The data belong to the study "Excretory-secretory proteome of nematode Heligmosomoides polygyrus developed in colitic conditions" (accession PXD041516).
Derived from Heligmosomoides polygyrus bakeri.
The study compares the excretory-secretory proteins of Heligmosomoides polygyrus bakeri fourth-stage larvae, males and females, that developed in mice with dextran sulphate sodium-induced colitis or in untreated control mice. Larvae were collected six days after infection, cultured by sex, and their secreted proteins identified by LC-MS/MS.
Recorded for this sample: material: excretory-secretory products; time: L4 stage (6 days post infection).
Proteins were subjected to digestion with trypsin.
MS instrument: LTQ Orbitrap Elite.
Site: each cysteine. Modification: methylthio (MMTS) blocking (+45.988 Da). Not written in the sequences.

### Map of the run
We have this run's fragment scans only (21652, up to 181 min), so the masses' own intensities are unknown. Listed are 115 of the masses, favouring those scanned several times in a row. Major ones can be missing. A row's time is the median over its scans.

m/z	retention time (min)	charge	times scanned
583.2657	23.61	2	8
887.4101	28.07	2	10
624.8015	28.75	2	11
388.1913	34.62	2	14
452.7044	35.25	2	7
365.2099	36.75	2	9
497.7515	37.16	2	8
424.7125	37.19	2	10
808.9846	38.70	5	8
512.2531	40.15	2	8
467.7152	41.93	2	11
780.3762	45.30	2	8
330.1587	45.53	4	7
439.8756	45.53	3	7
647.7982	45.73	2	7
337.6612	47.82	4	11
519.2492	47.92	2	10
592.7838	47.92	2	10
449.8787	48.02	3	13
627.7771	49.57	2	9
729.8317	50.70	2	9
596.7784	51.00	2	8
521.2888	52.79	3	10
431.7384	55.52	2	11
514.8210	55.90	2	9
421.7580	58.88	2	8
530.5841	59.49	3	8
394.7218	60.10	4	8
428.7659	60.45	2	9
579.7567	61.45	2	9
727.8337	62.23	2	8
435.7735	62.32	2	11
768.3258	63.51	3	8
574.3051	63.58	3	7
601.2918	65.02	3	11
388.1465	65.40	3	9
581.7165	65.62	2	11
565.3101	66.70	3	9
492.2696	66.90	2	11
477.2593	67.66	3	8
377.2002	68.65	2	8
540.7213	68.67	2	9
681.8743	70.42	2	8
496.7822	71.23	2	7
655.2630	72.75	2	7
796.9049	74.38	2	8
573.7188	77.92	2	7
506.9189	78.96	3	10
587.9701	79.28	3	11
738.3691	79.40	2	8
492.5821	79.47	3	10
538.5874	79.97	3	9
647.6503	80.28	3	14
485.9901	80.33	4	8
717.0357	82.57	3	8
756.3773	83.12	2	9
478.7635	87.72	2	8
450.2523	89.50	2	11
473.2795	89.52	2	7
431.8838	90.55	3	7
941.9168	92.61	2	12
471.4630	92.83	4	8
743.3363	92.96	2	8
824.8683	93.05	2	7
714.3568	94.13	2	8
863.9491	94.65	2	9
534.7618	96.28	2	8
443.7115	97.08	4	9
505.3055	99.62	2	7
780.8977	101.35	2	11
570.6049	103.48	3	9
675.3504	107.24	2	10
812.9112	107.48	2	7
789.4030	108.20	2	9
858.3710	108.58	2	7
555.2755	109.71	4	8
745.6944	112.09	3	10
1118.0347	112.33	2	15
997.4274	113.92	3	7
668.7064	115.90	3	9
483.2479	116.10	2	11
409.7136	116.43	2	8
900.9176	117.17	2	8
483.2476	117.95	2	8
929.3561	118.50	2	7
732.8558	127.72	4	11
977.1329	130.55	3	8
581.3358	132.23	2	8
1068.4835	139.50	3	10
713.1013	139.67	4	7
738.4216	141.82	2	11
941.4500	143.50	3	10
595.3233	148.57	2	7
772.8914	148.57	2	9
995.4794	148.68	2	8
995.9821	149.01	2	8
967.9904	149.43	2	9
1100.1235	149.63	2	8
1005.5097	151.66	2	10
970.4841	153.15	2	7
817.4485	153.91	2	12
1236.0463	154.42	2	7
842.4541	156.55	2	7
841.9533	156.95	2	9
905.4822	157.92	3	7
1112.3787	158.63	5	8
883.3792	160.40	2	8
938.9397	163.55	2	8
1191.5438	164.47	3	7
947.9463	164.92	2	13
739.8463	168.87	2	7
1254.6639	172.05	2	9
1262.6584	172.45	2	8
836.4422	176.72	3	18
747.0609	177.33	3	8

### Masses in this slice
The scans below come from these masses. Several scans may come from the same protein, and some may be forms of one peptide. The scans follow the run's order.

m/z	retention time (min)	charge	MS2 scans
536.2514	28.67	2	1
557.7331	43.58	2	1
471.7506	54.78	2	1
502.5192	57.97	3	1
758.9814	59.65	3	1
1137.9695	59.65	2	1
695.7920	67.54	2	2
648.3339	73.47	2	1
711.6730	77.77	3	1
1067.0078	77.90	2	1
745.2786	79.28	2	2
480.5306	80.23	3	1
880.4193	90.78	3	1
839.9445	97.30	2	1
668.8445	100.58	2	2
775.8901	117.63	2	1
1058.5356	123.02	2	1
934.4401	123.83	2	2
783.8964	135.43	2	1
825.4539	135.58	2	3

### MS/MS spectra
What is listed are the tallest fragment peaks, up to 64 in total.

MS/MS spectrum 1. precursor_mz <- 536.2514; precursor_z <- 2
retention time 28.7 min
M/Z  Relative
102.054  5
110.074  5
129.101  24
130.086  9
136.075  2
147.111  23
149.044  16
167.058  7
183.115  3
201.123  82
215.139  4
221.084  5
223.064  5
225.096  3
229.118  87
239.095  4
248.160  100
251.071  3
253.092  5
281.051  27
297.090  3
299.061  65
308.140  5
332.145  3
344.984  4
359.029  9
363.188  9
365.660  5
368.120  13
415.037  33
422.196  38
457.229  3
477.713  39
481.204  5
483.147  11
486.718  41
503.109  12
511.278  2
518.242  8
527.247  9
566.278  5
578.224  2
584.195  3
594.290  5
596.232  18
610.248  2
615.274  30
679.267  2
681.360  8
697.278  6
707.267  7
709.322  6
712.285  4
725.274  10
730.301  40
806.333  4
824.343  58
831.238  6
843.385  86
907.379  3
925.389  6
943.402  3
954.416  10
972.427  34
Labelled peaks: y1 +K at 147.111 | y2 +T at 248.160 | y3 +D at 363.188 | y5 +HD at 615.274 | y5^2 at 308.140 | y6 +D at 730.301 | y7 +L at 843.385 | y7^2 at 422.196 | y8 +E at 972.427 | y8^2 at 486.718 | b2 +VE at 229.118 | b4 +LD at 457.229 | b5 +H at 594.290 | b6 +D at 709.322 | b7 +D at 824.343 | b8 +T at 925.389 | y1-18 at 129.101 | y1-17 at 130.086 | y6-18 at 712.285 | y8-18 at 954.416 | y8-18^2 at 477.713 | b7-18 at 806.333 | b8-18 at 907.379 | a2 at 201.123 | precursor-18^2 at 527.247 | DH-28 internal at 225.096 | DH internal at 253.092 | DHD internal at 368.120 | LDHD internal at 481.204 | DHDD internal at 483.147 | Imm-E at 102.054 | Imm-H at 110.074
Proposed sequence: VELDHDDTK
Chance of being right: 99%

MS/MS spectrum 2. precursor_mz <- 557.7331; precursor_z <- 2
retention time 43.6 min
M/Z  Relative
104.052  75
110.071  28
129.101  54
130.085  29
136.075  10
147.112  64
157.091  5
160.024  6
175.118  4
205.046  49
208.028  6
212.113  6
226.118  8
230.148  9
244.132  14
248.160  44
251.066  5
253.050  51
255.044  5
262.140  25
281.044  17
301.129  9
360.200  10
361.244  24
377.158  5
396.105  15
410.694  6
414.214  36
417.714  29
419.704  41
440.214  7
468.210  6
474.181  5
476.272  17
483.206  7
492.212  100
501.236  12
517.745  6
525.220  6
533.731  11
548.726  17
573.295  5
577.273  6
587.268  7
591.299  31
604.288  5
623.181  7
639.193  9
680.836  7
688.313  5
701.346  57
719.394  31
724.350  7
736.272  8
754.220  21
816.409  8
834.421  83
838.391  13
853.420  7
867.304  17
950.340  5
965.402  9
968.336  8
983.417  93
Labelled peaks: y1 +K at 147.112 | y2 +T at 248.160 | y3 +L at 361.244 | y4 +D at 476.272 | y5 +D at 591.299 | y6 +K at 719.394 | y6^2 at 360.200 | y7 +D at 834.421 | y7^2 at 417.714 | y8 +C at 983.417 | y8^2 at 492.212 | b2 +MC at 281.044 | b5 +DKD at 639.193 | b6 +D at 754.220 | b7 +L at 867.304 | y1-18 at 129.101 | y1-17 at 130.085 | y2-18 at 230.148 | y7-18 at 816.409 | y8-18 at 965.402 | y8-18^2 at 483.206 | b8-18 at 950.340 | a2 at 253.050 | precursor-18^2 at 548.726 | DKDD internal at 474.181 | Imm-M at 104.052
Proposed sequence: MCDKDDLTK
Chance of being right: 99%

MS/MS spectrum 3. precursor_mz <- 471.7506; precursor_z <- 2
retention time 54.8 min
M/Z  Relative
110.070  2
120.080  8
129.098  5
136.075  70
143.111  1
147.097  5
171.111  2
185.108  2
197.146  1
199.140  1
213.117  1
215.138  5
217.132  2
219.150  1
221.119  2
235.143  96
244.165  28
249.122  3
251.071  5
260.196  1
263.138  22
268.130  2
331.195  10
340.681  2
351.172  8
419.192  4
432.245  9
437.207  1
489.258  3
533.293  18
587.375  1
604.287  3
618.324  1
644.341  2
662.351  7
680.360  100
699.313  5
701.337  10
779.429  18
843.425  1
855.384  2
Labelled peaks: y2 +PK at 244.165 | y3 +S at 331.195 | y4 +T at 432.245 | y5 +T at 533.293 | y6 +F at 680.360 | y6^2 at 340.681 | y7 +V at 779.429 | b2 +YV at 263.138 | y6-18 at 662.351 | a2 at 235.143 | FT internal at 249.122 | Imm-F at 120.080 | Imm-Y at 136.075
Proposed sequence: YVFTTSPK
Chance of being right: 99%

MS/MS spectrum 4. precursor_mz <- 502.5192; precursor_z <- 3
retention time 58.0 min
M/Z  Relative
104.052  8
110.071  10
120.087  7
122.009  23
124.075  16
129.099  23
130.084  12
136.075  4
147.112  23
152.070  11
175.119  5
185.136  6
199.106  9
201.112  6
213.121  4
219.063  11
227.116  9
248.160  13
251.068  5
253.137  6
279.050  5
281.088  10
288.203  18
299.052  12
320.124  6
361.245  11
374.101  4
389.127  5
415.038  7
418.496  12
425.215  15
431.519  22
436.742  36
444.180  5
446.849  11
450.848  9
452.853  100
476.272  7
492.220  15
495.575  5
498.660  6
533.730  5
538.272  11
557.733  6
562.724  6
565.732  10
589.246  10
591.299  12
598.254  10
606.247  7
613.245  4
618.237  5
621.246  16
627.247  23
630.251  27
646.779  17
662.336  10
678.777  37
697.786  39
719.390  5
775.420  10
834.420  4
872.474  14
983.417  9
Compared with scan 2, the neutral mass is about 391.08 Da heavier. Shared peaks include scan 2's y1, y2, y3, y4, y5, y6, y7 and y8.
Labelled peaks: y1 +K at 147.112 | y2 +T at 248.160 | y3 +L at 361.245 | y4 +D at 476.272 | y5 +D at 591.299 | y6 +K at 719.390 | y7 +D at 834.420 | y8 +C at 983.417 | y9^2 +M[+15.9949] at 565.732 | y10^2 +E at 630.251 | y11^2 +P at 678.777 | y11^3 at 452.853 | y1-17 at 130.084 | y9-64^2 at 533.730 | y10-64^2 at 598.254 | y10-18^2 at 621.246 | y11-64^2 at 646.779 | a1 at 122.009 | a2 at 219.063 | Imm-M at 104.052
Proposed sequence: CPEM[+15.9949]CDKDDLTK
Chance of being right: 99%

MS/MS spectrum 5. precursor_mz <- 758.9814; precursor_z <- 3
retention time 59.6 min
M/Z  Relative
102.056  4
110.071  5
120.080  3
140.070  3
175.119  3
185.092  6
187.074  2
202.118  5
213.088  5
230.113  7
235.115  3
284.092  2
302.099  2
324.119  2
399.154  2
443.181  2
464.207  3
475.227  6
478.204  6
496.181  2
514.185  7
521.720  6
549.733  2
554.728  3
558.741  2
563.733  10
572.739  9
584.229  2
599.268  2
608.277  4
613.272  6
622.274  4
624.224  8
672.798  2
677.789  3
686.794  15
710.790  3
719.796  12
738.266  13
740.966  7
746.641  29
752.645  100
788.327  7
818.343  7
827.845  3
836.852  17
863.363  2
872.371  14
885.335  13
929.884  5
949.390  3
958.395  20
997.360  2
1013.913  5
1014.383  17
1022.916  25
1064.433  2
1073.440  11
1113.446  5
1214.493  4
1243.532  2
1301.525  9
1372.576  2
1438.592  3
Labelled peaks: y1 +R at 175.119 | y4 +GNE at 475.227 | y5 +C at 624.224 | y6 +N at 738.266 | y7 +F at 885.335 | y8 +E at 1014.383 | y9 +V at 1113.446 | y10 +T at 1214.493 | y11 +S at 1301.525 | y12 +H at 1438.592 | y12^2 at 719.796 | y13^2 +H at 788.327 | y14^2 +P at 836.852 | y15^2 +A at 872.371 | y16^2 +D at 929.884 | y17^2 +G at 958.395 | y18^2 +E at 1022.916 | y19^2 +T at 1073.440 | b2 +QT at 230.113 | y8-17 at 997.360 | y12-18^2 at 710.790 | y14-18^2 at 827.845 | y15-18^2 at 863.363 | y17-18^2 at 949.390 | y18-18^2 at 1013.913 | y19-18^2 at 1064.433 | b2-17 at 213.088 | b4-17 at 399.154 | b6-18 at 584.229 | b8-18 at 818.343 | b9-18^2 at 478.204 | b10-18^2 at 521.720 | b11-17^2 at 572.739 | b12-17 at 1243.532 | b12-17^2 at 622.274 | b13-17 at 1372.576 | b13-17^2 at 686.794 | a2 at 202.118 | precursor-18^3 at 752.645 | EGD internal at 302.099 | Imm-E at 102.056 | Imm-H at 110.071 | Imm-F at 120.080
Proposed sequence: QTEGDAPHHSTVEFNCGNER with an M+1 precursor
Chance of being right: 99%

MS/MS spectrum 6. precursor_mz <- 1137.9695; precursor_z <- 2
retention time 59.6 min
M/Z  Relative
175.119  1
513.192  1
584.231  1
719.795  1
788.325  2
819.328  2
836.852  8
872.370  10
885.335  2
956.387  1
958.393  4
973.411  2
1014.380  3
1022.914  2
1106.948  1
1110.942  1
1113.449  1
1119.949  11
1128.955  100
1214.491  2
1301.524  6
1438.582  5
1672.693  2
Labelled peaks: y1 +R at 175.119 | y7 at 885.335 | y8 +E at 1014.380 | y9 +V at 1113.449 | y10 +T at 1214.491 | y11 +S at 1301.524 | y12 +H at 1438.582 | y12^2 at 719.795 | y13^2 +H at 788.325 | y14 +P at 1672.693 | y14^2 at 836.852 | y15^2 +A at 872.370 | y17^2 +GD at 958.393 | y18^2 +E at 1022.914 | b9 at 973.411 | b5-18 at 513.192 | b6-18 at 584.231 | b8-17 at 819.328 | b9-17 at 956.387 | precursor-17^2 at 1128.955
Proposed sequence: QTEGDAPHHSTVEFNCGNER with an M+1 precursor
Chance of being right: 99%

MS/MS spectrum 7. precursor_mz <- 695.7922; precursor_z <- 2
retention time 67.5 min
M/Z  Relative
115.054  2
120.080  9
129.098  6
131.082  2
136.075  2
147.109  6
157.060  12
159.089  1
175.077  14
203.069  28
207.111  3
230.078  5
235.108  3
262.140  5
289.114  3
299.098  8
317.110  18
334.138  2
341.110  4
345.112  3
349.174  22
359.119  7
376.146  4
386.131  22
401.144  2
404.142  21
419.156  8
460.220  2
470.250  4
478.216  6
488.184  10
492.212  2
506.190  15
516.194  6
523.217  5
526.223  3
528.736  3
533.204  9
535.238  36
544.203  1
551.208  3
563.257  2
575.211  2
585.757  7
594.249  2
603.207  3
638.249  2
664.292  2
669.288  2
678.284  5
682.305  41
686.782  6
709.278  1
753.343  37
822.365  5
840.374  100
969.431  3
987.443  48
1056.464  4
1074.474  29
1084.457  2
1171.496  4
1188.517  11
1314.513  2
Labelled peaks: y2 +DK at 262.140 | y3 +S at 349.174 | y4 +E at 478.216 | y5 +G at 535.238 | y6 +F at 682.305 | y7 +A at 753.343 | y8 +S at 840.374 | y9 +F at 987.443 | y10 +S at 1074.474 | y11 +N at 1188.517 | b2 +SD at 203.069 | b3 +N at 317.110 | b4 +S at 404.142 | b5 +F at 551.208 | b6 +S at 638.249 | b7 +A at 709.278 | y6-18 at 664.292 | y8-18 at 822.365 | y9-18 at 969.431 | y10-18 at 1056.464 | y10-18^2 at 528.736 | y11-17 at 1171.496 | y11-18^2 at 585.757 | b3-18 at 299.098 | b4-18 at 386.131 | b5-18 at 533.204 | a3 at 289.114 | a4 at 376.146 | a5 at 523.217 | precursor-18^2 at 686.782 | SF-28 internal at 207.111 | DN internal at 230.078 | SF internal at 235.108 | FGE internal at 334.138 | Imm-F at 120.080
Proposed sequence: SDNSFSAFGESDK
Chance of being right: 99%

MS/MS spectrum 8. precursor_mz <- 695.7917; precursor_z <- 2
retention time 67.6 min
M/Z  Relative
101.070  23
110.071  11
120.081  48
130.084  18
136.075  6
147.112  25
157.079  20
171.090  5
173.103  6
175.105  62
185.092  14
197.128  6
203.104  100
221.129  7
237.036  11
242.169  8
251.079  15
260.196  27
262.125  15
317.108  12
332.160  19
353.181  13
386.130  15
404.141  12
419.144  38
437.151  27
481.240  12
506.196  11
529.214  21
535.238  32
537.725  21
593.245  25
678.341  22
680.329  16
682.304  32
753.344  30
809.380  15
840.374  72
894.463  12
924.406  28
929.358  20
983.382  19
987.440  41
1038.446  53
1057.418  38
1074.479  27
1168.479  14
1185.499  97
The same precursor as scan 7 and at about the same time. Shared peaks include scan 7's b3, b4, y5, y6, y7, y8, y9 and y10.
Labelled peaks: y1 +K at 147.112 | y5 at 535.238 | y6 +F at 682.304 | y7 +A at 753.344 | y8 +S at 840.374 | y9 +F at 987.440 | y10 +S at 1074.479 | b3 +SDN at 317.108 | b4 +S at 404.141 | y1-17 at 130.084 | b4-18 at 386.130 | Imm-F at 120.081
Proposed sequence: SDNSFSAFGESDK
Chance of being right: 99%

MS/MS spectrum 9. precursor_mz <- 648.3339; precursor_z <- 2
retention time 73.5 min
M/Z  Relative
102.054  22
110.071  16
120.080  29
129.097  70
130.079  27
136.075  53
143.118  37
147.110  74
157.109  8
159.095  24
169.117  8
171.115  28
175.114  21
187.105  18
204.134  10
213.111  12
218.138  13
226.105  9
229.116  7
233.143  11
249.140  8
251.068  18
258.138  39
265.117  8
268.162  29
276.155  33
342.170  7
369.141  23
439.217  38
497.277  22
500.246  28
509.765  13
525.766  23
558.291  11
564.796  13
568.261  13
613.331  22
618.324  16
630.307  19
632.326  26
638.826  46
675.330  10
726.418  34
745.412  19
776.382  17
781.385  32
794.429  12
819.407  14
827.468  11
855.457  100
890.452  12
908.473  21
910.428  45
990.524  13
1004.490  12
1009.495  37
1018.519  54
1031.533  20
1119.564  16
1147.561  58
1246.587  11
Labelled peaks: y2 +EK at 276.155 | y3 +Y at 439.217 | y4 +E at 568.261 | y6 +IL at 794.429 | b4 at 500.246 | b5 +I at 613.331 | b6 +L at 726.418 | b7 +E at 855.457 | b8 +Y at 1018.519 | b8^2 at 509.765 | b9 +E at 1147.561 | y9-18 at 1119.564 | a8 at 990.524 | precursor-17^2 at 638.826 | Imm-E at 102.054 | Imm-Y at 136.075
Proposed sequence: RVEDILEYEK with an M+2 precursor
Chance of being right: 90%

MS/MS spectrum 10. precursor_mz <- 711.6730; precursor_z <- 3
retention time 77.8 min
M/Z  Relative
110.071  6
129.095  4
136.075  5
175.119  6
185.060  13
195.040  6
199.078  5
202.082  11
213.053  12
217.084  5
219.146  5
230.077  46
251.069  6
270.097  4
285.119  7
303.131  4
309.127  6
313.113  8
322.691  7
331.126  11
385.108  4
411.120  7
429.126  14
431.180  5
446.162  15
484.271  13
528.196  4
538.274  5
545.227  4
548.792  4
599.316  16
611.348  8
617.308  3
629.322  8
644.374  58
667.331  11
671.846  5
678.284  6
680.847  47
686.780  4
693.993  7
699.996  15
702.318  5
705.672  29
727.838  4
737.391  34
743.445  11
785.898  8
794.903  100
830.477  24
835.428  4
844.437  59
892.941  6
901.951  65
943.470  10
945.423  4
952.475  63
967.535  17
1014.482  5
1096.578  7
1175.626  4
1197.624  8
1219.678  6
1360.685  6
Labelled peaks: y1 +R at 175.119 | y6 at 644.374 | y6^2 at 322.691 | y7 +V at 743.445 | y8 +S at 830.477 | y9 +H at 967.535 | y9^2 at 484.271 | y10 +E at 1096.578 | y10^2 at 548.792 | y11 +T at 1197.624 | y11^2 at 599.316 | y12 +Y at 1360.685 | y12^2 at 680.847 | y13^2 +I at 737.391 | y14^2 +D at 794.903 | y15^2 +V at 844.437 | y16^2 +D at 901.951 | y17^2 +T at 952.475 | b2 +DN at 230.077 | b3 +T at 331.126 | b5 +DV at 545.227 | y12-18^2 at 671.846 | y14-18^2 at 785.898 | y15-18^2 at 835.428 | y16-18^2 at 892.941 | y17-18^2 at 943.470 | b2-17 at 213.053 | b3-18 at 313.113 | b4-17 at 429.126 | b5-17 at 528.196 | a2 at 202.082 | a3 at 303.131 | precursor-18^3 at 705.672 | TD internal at 217.084 | TDVD internal at 431.180 | Imm-H at 110.071 | Imm-Y at 136.075
Proposed sequence: DNTDVDIYTEHSVPTTVAR
Chance of being right: 99%

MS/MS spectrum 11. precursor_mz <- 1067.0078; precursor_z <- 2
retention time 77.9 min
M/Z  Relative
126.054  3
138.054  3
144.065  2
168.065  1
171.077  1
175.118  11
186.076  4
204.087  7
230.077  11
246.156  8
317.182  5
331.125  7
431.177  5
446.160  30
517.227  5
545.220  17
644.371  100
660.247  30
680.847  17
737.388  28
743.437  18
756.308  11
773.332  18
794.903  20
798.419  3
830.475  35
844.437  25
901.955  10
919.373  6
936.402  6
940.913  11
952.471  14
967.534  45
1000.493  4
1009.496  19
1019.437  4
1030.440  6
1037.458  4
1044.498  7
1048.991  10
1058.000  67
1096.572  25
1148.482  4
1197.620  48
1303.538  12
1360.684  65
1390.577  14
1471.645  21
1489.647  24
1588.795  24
Same neutral mass as scan 10, at another charge and at about the same time. Shared peaks include scan 10's y11, y12, y12^2, y13^2, y14^2, y15^2, y16^2 and y17^2.
Labelled peaks: y1 +R at 175.118 | y2 +A at 246.156 | y6 at 644.371 | y7 +V at 743.437 | y8 +S at 830.475 | y9 +H at 967.534 | y10 +E at 1096.572 | y11 +T at 1197.620 | y12 +Y at 1360.684 | y12^2 at 680.847 | y13^2 +I at 737.388 | y14 +D at 1588.795 | y14^2 at 794.903 | y15^2 +V at 844.437 | y16^2 +D at 901.955 | y17^2 +T at 952.471 | y18^2 +N at 1009.496 | b2 +DN at 230.077 | b3 +T at 331.125 | b5 +DV at 545.220 | b6 +D at 660.247 | b7 +I at 773.332 | b8 +Y at 936.402 | b11 +TEH at 1303.538 | b12 +S at 1390.577 | b13 +V at 1489.647 | y18-18^2 at 1000.493 | b7-17 at 756.308 | b8-17 at 919.373 | b9-18 at 1019.437 | b10-18 at 1148.482 | b13-18 at 1471.645 | a5 at 517.227 | precursor-18^2 at 1058.000 | TDVD internal at 431.177
Proposed sequence: DNTDVDIYTEHSVPTTVAR
Chance of being right: 99%

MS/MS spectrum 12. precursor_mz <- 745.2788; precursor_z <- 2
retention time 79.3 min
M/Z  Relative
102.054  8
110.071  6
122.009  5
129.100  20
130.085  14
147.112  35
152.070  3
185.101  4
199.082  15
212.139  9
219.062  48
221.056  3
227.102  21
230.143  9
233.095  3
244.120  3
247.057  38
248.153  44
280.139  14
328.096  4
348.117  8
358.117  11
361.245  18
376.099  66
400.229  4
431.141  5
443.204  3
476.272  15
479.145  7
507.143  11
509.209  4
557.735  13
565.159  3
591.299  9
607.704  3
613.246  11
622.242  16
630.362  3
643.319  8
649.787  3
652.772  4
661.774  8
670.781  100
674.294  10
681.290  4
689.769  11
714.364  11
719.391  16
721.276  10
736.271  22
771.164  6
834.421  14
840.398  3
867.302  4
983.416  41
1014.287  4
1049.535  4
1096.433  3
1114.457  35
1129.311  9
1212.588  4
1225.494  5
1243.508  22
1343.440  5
Compared with scan 4, this peptide measures about 15.99 Da lighter. Shared peaks include that scan's y1, y3, y4, y5, y6, y7 and y8. Moved by the same mass, divided by the ion's charge: that scan's y9^2 to 557.735, y11^2 to 670.781.
Labelled peaks: y1 +K at 147.112 | y3 +LT at 361.245 | y4 +D at 476.272 | y5 +D at 591.299 | y6 +K at 719.391 | y7 +D at 834.421 | y8 +C at 983.416 | y9 +M at 1114.457 | y9^2 at 557.735 | y10 +E at 1243.508 | y11^2 +P at 670.781 | b2 +CP at 247.057 | b3 +E at 376.099 | b4 +M at 507.143 | b6 +CD at 771.164 | b8 +KD at 1014.287 | b9 +D at 1129.311 | b9^2 at 565.159 | b11 +LT at 1343.440 | y1-18 at 129.100 | y1-17 at 130.085 | y10-18 at 1225.494 | y10-18^2 at 613.246 | y11-18^2 at 661.774 | a1 at 122.009 | a2 at 219.062 | a4 at 479.145 | precursor-18^2 at 736.271 | PE internal at 227.102 | Imm-E at 102.054
Proposed sequence: CPEMCDKDDLTK
Chance of being right: 99%

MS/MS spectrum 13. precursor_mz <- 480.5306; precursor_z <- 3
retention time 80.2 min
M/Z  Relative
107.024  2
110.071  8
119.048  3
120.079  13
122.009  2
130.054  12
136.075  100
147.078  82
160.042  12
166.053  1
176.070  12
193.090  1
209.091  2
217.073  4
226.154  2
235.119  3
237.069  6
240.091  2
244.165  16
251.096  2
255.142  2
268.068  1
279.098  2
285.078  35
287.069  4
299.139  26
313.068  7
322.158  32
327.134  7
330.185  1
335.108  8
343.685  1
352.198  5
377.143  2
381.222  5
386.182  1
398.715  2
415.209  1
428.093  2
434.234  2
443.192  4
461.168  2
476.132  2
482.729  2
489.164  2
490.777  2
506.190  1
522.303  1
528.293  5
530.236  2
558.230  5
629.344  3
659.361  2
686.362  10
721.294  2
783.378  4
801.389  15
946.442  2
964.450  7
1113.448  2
Labelled peaks: y2 +PK at 244.165 | y3 +H at 381.222 | y4 +F at 528.293 | y5 +T at 629.344 | y6 +G at 686.362 | y6^2 at 343.685 | y7 +D at 801.389 | y8 +Y at 964.450 | y8^2 at 482.729 | y8^3 at 322.158 | y9 +C at 1113.448 | b2 +YY at 327.134 | b3 +C at 476.132 | y2-18 at 226.154 | y7-18 at 783.378 | y8-18 at 946.442 | a2 at 299.139 | HP internal at 235.119 | YD internal at 279.098 | YC internal at 313.068 | TFH internal at 386.182 | CYD internal at 428.093 | Imm-H at 110.071 | Imm-F at 120.079 | Imm-Y at 136.075
Proposed sequence: YYCYDGTFHPK
Chance of being right: 99%

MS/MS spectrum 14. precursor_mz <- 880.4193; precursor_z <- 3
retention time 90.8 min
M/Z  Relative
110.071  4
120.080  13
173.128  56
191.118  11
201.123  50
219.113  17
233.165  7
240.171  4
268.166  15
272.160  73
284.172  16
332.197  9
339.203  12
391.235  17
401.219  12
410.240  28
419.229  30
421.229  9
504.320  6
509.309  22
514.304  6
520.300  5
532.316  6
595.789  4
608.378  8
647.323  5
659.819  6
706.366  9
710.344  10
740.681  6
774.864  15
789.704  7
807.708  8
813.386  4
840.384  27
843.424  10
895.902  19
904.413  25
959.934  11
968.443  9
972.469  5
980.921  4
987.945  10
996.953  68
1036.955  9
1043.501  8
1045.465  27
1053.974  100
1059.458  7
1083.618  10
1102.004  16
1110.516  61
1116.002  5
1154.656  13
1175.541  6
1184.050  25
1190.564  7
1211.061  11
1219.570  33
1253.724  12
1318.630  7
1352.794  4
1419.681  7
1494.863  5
Labelled peaks: y2 +HK at 284.172 | y3 +H at 421.229 | y4 +V at 520.300 | y6 +GE at 706.366 | y7 +H at 843.424 | y8 +E at 972.469 | y9 +A at 1043.501 | y10 +F at 1190.564 | y10^2 at 595.789 | y12 +GA at 1318.630 | y12^2 at 659.819 | y13 +T at 1419.681 | y13^2 at 710.344 | y14^2 +E at 774.864 | y15^2 +M at 840.384 | y16^2 +Q at 904.413 | y17^2 +Q at 968.443 | y18^2 +G at 996.953 | y19^2 +N at 1053.974 | y20^2 +L at 1110.516 | y21^2 +F at 1184.050 | y21^3 at 789.704 | y22^3 +A at 813.386 | b2 +SI at 201.123 | b3 +A at 272.160 | b4 +F at 419.229 | b5 +L at 532.316 | b11 at 1219.570 | y16-17^2 at 895.902 | y17-17^2 at 959.934 | y18-18^2 at 987.945 | y19-17^2 at 1045.465 | y20-17^2 at 1102.004 | y21-17^2 at 1175.541 | y22-17^2 at 1211.061 | b4-18 at 401.219 | b5-18 at 514.304 | a2 at 173.128 | a4 at 391.235 | a5 at 504.320 | AF-28 internal at 191.118 | AF internal at 219.113 | IAF internal at 332.197 | Imm-H at 110.071 | Imm-F at 120.080
Proposed sequence: SIAFLNGQQMETGAFAEHGEVHHK with an M+1 precursor
Chance of being right: 99%

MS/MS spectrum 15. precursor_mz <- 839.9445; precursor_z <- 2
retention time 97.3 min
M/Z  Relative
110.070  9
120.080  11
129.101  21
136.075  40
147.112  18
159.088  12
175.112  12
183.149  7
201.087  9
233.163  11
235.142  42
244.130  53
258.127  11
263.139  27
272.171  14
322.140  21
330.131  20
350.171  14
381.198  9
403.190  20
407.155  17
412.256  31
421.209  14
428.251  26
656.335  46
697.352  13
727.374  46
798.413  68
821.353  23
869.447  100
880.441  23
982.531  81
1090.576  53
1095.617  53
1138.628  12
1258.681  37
Labelled peaks: y1 +K at 147.112 | y4 +PSP at 428.251 | y7 +GGN at 656.335 | y8 +A at 727.374 | y9 +A at 798.413 | y10 +A at 869.447 | y11 +L at 982.531 | y12 +L at 1095.617 | y13 +Y at 1258.681 | b2 +YV at 263.139 | b3 +S at 350.171 | b4 +A at 421.209 | b6 +YL at 697.352 | y1-18 at 129.101 | a2 at 235.142 | SAY internal at 322.140 | Imm-Y at 136.075
Proposed sequence: YVSAYLLAAAGGNPSPK
Chance of being right: 99%

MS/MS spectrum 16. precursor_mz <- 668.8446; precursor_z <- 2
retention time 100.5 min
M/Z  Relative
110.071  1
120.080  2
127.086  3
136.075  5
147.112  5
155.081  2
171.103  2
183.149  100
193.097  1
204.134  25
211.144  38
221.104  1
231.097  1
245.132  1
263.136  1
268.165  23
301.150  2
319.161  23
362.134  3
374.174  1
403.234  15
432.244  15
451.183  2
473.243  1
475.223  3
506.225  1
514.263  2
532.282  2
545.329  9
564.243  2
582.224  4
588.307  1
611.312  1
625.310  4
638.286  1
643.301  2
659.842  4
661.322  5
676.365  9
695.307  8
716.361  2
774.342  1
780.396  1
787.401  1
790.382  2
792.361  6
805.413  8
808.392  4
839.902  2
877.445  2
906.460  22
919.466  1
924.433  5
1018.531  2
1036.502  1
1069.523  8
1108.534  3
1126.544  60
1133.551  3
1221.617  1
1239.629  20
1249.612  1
Labelled peaks: y1 +K at 147.112 | y2 +G at 204.134 | y3 +D at 319.161 | y4 +I at 432.244 | y5 +L at 545.329 | y6 +M at 676.365 | y7 +E at 805.413 | y8 +T at 906.460 | y9 +Y at 1069.523 | y10 +G at 1126.544 | y11 +L at 1239.629 | b2 +PL at 211.144 | b3 +G at 268.165 | b5 +YT at 532.282 | b6 +E at 661.322 | b7 +M at 792.361 | b9 +LI at 1018.531 | b10 +D at 1133.551 | y3-18 at 301.150 | y7-18 at 787.401 | y10-18 at 1108.534 | y11-18 at 1221.617 | y11-18^2 at 611.312 | b5-18 at 514.263 | b7-18 at 774.342 | a2 at 183.149 | precursor-18^2 at 659.842 | TE internal at 231.097 | ML internal at 245.132 | EML internal at 374.174 | GYTE internal at 451.183 | MLID internal at 473.243 | TEML internal at 475.223 | Imm-Y at 136.075
Proposed sequence: PLGYTEMLIDGK
Chance of being right: 99%

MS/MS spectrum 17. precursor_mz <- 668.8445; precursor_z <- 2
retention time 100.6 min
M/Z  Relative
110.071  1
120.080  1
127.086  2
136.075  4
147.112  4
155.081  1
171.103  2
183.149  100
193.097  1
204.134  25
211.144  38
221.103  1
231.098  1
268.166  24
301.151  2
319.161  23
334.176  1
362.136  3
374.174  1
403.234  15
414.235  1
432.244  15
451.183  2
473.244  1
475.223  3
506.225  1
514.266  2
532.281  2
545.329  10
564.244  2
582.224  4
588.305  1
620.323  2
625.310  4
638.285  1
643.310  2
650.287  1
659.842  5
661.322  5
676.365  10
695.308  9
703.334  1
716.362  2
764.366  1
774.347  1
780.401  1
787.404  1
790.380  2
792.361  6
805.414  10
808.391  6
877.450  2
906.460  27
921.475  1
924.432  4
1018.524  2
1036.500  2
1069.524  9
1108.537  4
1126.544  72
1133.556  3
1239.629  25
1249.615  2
The same precursor as scan 16 and at about the same time. Shared peaks include that scan's y4, y5, y6, y7, y8, y9, y10 and y11.
Labelled peaks: y1 +K at 147.112 | y2 +G at 204.134 | y3 +D at 319.161 | y4 +I at 432.244 | y5 +L at 545.329 | y6 +M at 676.365 | y7 +E at 805.414 | y8 +T at 906.460 | y9 +Y at 1069.524 | y10 +G at 1126.544 | y11 +L at 1239.629 | y11^2 at 620.323 | b2 +PL at 211.144 | b3 +G at 268.166 | b5 +YT at 532.281 | b6 +E at 661.322 | b7 +M at 792.361 | b9 +LI at 1018.524 | b10 +D at 1133.556 | y3-18 at 301.151 | y4-18 at 414.235 | y7-18 at 787.404 | y10-18 at 1108.537 | b5-18 at 514.266 | b6-18 at 643.310 | b7-18 at 774.347 | a2 at 183.149 | a7 at 764.366 | precursor-18^2 at 659.842 | TE internal at 231.098 | LGY internal at 334.176 | TEM internal at 362.136 | EML internal at 374.174 | GYTE internal at 451.183 | MLID internal at 473.244 | TEML internal at 475.223 | Imm-Y at 136.075
Proposed sequence: PLGYTEMLIDGK
Chance of being right: 99%

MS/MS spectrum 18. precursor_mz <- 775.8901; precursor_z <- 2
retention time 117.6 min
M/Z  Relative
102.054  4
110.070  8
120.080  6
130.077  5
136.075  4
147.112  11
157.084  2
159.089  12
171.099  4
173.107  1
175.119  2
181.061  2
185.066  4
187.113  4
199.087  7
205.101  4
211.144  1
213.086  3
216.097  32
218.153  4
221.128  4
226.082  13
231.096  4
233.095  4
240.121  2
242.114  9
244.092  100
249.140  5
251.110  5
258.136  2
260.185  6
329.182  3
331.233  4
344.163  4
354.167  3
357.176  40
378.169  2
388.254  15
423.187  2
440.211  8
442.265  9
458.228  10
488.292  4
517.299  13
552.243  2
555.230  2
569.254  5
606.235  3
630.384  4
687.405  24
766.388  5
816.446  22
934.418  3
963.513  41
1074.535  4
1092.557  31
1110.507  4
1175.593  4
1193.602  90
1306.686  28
Labelled peaks: y1 +K at 147.112 | y3 +AL at 331.233 | y4 +G at 388.254 | y5 +E at 517.299 | y6 +I at 630.384 | y7 +G at 687.405 | y8 +E at 816.446 | y9 +F at 963.513 | y10 +E at 1092.557 | y11 +T at 1193.602 | y12 +I at 1306.686 | b2 +NE at 244.092 | b3 +I at 357.176 | b4 +T at 458.228 | y10-18 at 1074.535 | y11-18 at 1175.593 | b2-18 at 226.082 | b4-18 at 440.211 | b5-18 at 569.254 | a2 at 216.097 | a3 at 329.182 | precursor-18^2 at 766.388 | TE-18 internal at 213.086 | TE internal at 231.096 | Imm-E at 102.054 | Imm-F at 120.080
Proposed sequence: NEITEFEGIEGALK with an M+1 precursor
Chance of being right: 99%

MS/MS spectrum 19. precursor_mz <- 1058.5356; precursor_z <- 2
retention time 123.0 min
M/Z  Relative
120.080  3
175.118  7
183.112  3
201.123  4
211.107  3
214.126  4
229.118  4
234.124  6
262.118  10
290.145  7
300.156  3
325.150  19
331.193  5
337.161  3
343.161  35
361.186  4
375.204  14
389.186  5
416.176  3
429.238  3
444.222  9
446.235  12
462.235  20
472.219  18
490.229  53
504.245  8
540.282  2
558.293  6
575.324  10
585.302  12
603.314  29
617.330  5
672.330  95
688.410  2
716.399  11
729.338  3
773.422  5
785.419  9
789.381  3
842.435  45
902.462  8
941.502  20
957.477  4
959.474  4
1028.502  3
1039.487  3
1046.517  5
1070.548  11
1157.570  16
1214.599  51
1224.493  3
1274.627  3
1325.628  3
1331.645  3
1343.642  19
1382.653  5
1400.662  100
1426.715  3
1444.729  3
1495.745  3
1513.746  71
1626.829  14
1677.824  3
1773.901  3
Labelled peaks: y1 +R at 175.118 | y2 +D at 290.145 | y4 +GV at 446.235 | y6 +PE at 672.330 | y7 +L at 785.419 | y8 +G at 842.435 | y9 +V at 941.502 | y10 +E at 1070.548 | y11 +S at 1157.570 | y12 +G at 1214.599 | y13 +E at 1343.642 | y14 +G at 1400.662 | y15 +L at 1513.746 | y16 +I at 1626.829 | y17 +F at 1773.901 | b2 +EV at 229.118 | b3 +N at 343.161 | b4 +F at 490.229 | b5 +I at 603.314 | b6 +L at 716.399 | b7 +G at 773.422 | b8 +E at 902.462 | b9 +G at 959.474 | b10 +S at 1046.517 | b12 +EV at 1274.627 | b13 +G at 1331.645 | b14 +L at 1444.729 | y13-18 at 1325.628 | y14-18 at 1382.653 | y15-18 at 1495.745 | b2-18 at 211.107 | b3-18 at 325.150 | b4-18 at 472.219 | b5-18 at 585.302 | b10-18 at 1028.502 | b14-18 at 1426.715 | a2 at 201.123 | a4 at 462.235 | NF-28 internal at 234.124 | NF internal at 262.118 | LGE internal at 300.156 | VNF internal at 361.186 | NFI internal at 375.204 | Imm-F at 120.080
Proposed sequence: EVNFILGEGSEVGLPEGVDR
Chance of being right: 99%

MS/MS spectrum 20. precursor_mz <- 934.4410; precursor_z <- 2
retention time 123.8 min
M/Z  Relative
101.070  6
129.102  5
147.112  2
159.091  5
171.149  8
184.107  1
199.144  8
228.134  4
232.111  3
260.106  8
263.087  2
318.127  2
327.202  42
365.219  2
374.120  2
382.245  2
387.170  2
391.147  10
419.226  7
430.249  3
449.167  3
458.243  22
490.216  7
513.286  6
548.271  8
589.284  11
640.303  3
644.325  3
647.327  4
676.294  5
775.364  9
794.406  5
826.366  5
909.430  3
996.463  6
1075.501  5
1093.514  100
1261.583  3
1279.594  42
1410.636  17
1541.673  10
Labelled peaks: y1 +K at 147.112 | y4 +GSQ at 419.226 | y5 +E at 548.271 | y7 +FV at 794.406 | y8 +D at 909.430 | y9 +S at 996.463 | y10 +P at 1093.514 | y11 +W at 1279.594 | y11^2 at 640.303 | y12 +M at 1410.636 | y13 +M at 1541.673 | b2 +VV at 199.144 | b3 +Q at 327.202 | b4 +M at 458.243 | b5 +M at 589.284 | b6 +W at 775.364 | y1-18 at 129.102 | y9-17^2 at 490.216 | y10-18 at 1075.501 | y11-18 at 1261.583 | y14-18^2 at 826.366 | a2 at 171.149 | a4 at 430.249 | VQ internal at 228.134 | QM-28 internal at 232.111 | QM internal at 260.106 | MM internal at 263.087 | MW internal at 318.127 | QMM internal at 391.147 | MMW internal at 449.167 | Imm-Q at 101.070 | Imm-W at 159.091
Proposed sequence: VVQMMWPSDFVEGSQK
Chance of being right: 99%

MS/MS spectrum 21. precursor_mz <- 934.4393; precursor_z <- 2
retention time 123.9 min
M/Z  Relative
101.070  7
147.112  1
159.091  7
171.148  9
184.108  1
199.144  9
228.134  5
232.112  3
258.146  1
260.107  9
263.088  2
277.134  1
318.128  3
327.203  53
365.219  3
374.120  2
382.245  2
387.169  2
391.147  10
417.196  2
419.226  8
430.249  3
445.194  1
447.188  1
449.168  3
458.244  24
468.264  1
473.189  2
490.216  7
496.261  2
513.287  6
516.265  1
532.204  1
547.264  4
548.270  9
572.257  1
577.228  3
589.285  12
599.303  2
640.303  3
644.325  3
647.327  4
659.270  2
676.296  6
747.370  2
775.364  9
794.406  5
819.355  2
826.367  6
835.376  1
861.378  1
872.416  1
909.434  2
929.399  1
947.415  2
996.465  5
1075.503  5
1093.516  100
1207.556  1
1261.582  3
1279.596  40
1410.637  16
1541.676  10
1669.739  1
The same precursor as scan 20 and at about the same time. Recurring here: that scan's y7, y8, y9, y10, y11, y11^2, y12 and y13.
Labelled peaks: y1 +K at 147.112 | y4 +GSQ at 419.226 | y5 +E at 548.270 | y7 +FV at 794.406 | y8 +D at 909.434 | y9 +S at 996.465 | y10 +P at 1093.516 | y10^2 at 547.264 | y11 +W at 1279.596 | y11^2 at 640.303 | y12 +M at 1410.637 | y13 +M at 1541.676 | y14 +Q at 1669.739 | y14^2 at 835.376 | b2 +VV at 199.144 | b3 +Q at 327.203 | b4 +M at 458.244 | b5 +M at 589.285 | b6 +W at 775.364 | b7 +P at 872.416 | y2-17 at 258.146 | y10-18 at 1075.503 | y11-18 at 1261.582 | y14-18^2 at 826.367 | b5-17 at 572.257 | a2 at 171.148 | a4 at 430.249 | a6 at 747.370 | VQ internal at 228.134 | QM-28 internal at 232.112 | QM internal at 260.107 | MM internal at 263.088 | MW internal at 318.128 | QMM internal at 391.147 | PSDF internal at 447.188 | MMW internal at 449.168 | VQMM internal at 490.216 | QMMW internal at 577.228 | Imm-Q at 101.070 | Imm-W at 159.091
Proposed sequence: VVQMMWPSDFVEGSQK
Chance of being right: 99%

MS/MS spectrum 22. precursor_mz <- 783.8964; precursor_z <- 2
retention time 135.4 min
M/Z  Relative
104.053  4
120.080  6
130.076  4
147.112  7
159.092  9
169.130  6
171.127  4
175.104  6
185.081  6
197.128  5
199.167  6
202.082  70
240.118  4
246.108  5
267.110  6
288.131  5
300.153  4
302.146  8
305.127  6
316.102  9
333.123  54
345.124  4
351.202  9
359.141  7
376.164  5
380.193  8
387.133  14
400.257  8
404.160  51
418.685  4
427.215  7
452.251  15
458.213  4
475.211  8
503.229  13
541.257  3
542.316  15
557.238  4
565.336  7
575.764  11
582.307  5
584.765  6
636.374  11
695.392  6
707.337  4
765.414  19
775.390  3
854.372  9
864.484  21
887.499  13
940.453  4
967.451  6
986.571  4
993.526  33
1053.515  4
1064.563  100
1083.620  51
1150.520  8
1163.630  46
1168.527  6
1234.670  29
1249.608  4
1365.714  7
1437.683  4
Labelled peaks: y1 +K at 147.112 | y3 +GF at 351.202 | y4 +T at 452.251 | y5 +L at 565.336 | y6 +A at 636.374 | y7 +E at 765.414 | y8 +V at 864.484 | y9 +E at 993.526 | y10 +A at 1064.563 | y11 +V at 1163.630 | y12 +A at 1234.670 | y13 +M at 1365.714 | b2 +SN at 202.082 | b3 +M at 333.123 | b4 +A at 404.160 | b5 +V at 503.229 | b4-17 at 387.133 | b6-17 at 557.238 | a3 at 305.127 | a4 at 376.164 | precursor-17^2 at 775.390 | Imm-M at 104.053 | Imm-F at 120.080
Proposed sequence: SNMAVAEVEALTGFK
Chance of being right: 99%

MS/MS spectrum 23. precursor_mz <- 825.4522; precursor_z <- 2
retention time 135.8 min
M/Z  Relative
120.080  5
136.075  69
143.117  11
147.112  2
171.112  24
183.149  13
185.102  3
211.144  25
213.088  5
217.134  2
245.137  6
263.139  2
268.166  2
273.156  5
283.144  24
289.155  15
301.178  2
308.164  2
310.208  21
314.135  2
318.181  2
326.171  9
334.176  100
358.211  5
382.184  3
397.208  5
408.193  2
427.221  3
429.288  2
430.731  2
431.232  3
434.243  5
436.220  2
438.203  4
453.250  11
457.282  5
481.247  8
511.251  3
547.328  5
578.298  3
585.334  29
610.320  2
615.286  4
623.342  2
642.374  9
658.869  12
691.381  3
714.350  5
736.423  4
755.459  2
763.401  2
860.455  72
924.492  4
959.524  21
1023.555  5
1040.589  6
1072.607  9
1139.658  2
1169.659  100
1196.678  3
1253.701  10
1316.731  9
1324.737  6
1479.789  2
Labelled peaks: y1 +K at 147.112 | y4 +GMV at 434.243 | y5 +I at 547.328 | y7 +SE at 763.401 | y8 +P at 860.455 | y8^2 at 430.731 | y9 +V at 959.524 | y10 +I at 1072.607 | y11 +P at 1169.659 | y11^2 at 585.334 | y12 +F at 1316.731 | y12^2 at 658.869 | y13 +Y at 1479.789 | b2 +AV at 171.112 | b3 +Y at 334.176 | b4 +F at 481.247 | b5 +P at 578.298 | b6 +I at 691.381 | a2 at 143.117 | a4 at 453.250 | PI-28 internal at 183.149 | PI internal at 211.144 | VY internal at 263.139 | PSE internal at 314.135 | FPI internal at 358.211 | YFP internal at 408.193 | PSEI internal at 427.221 | FPIV internal at 457.282 | PIVPSE internal at 623.342 | Imm-F at 120.080 | Imm-Y at 136.075
Proposed sequence: AVYFPIVPSEIGMVK
Chance of being right: 99%

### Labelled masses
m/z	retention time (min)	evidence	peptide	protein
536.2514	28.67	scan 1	VELDHDDTK	NTR domain-containing protein (A0A183G3U2)
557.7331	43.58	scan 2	MCDKDDLTK	Sushi domain-containing protein (A0A183FDR1)
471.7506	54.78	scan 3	YVFTTSPK	Sushi domain-containing protein (A0A183FDR1)
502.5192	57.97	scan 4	CPEM[+15.9949]CDKDDLTK	Sushi domain-containing protein (A0A183FDR1)
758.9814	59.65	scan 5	QTEGDAPHHSTVEFNCGNER with an M+1 precursor	Sushi domain-containing protein (A0A183FDR1)
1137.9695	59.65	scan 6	QTEGDAPHHSTVEFNCGNER with an M+1 precursor	Sushi domain-containing protein (A0A183FDR1)
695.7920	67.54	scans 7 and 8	SDNSFSAFGESDK	NTR domain-containing protein (A0A183G3U2)
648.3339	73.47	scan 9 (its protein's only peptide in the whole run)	RVEDILEYEK with an M+2 precursor	peptidylprolyl isomerase (A0A183F4K1) (rests on one peptide)
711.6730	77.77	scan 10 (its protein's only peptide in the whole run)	DNTDVDIYTEHSVPTTVAR	WD_REPEATS_REGION domain-containing protein (A0A183GC65) (rests on one peptide)
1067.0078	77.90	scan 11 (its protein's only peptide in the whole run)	DNTDVDIYTEHSVPTTVAR	WD_REPEATS_REGION domain-containing protein (A0A183GC65) (rests on one peptide)
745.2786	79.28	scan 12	CPEMCDKDDLTK	Sushi domain-containing protein (A0A183FDR1)
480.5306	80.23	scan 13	YYCYDGTFHPK	Sushi domain-containing protein (A0A183FDR1)
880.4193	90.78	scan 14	SIAFLNGQQMETGAFAEHGEVHHK with an M+1 precursor	NTR domain-containing protein (A0A183G3U2)
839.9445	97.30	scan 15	YVSAYLLAAAGGNPSPK	Large ribosomal subunit protein P2 (A0A183GVJ1)
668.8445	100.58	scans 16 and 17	PLGYTEMLIDGK	Sushi domain-containing protein (A0A183FDR1)
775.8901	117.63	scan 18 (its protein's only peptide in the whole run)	NEITEFEGIEGALK with an M+1 precursor	Beta-ureidopropionase (A0A183FTP3) (rests on one peptide)
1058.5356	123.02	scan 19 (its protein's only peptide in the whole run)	EVNFILGEGSEVGLPEGVDR	peptidylprolyl isomerase (A0A183F4K1) (rests on one peptide)
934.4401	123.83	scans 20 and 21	VVQMMWPSDFVEGSQK	NTR domain-containing protein (A0A183G3U2)
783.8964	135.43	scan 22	SNMAVAEVEALTGFK	NTR domain-containing protein (A0A183G3U2)
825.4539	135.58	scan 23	AVYFPIVPSEIGMVK	NTR domain-containing protein (A0A183G3U2)

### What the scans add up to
- Scans 1, 7, 8, 14, 20, 21, 22 and 23: 6 peptides of NTR domain-containing protein (HPBE_LOCUS16109, A0A183G3U2). These scans cover residues 215-229, 275-290, 366-378, 409-432, 689-703 and 721-729 of its 791 residues.
- Scans 2, 3, 4, 5, 6, 12, 13, 16 and 17: 6 peptides of Sushi domain-containing protein (HPBE_LOCUS4422, A0A183FDR1). These scans cover residues 3-34, 37-47, 98-105 and 145-156 of its 194 residues.
- Scans 9 and 19: 2 peptides of peptidylprolyl isomerase (A0A183F4K1). These scans cover residues 23-42 and 132-141 of its 286 residues.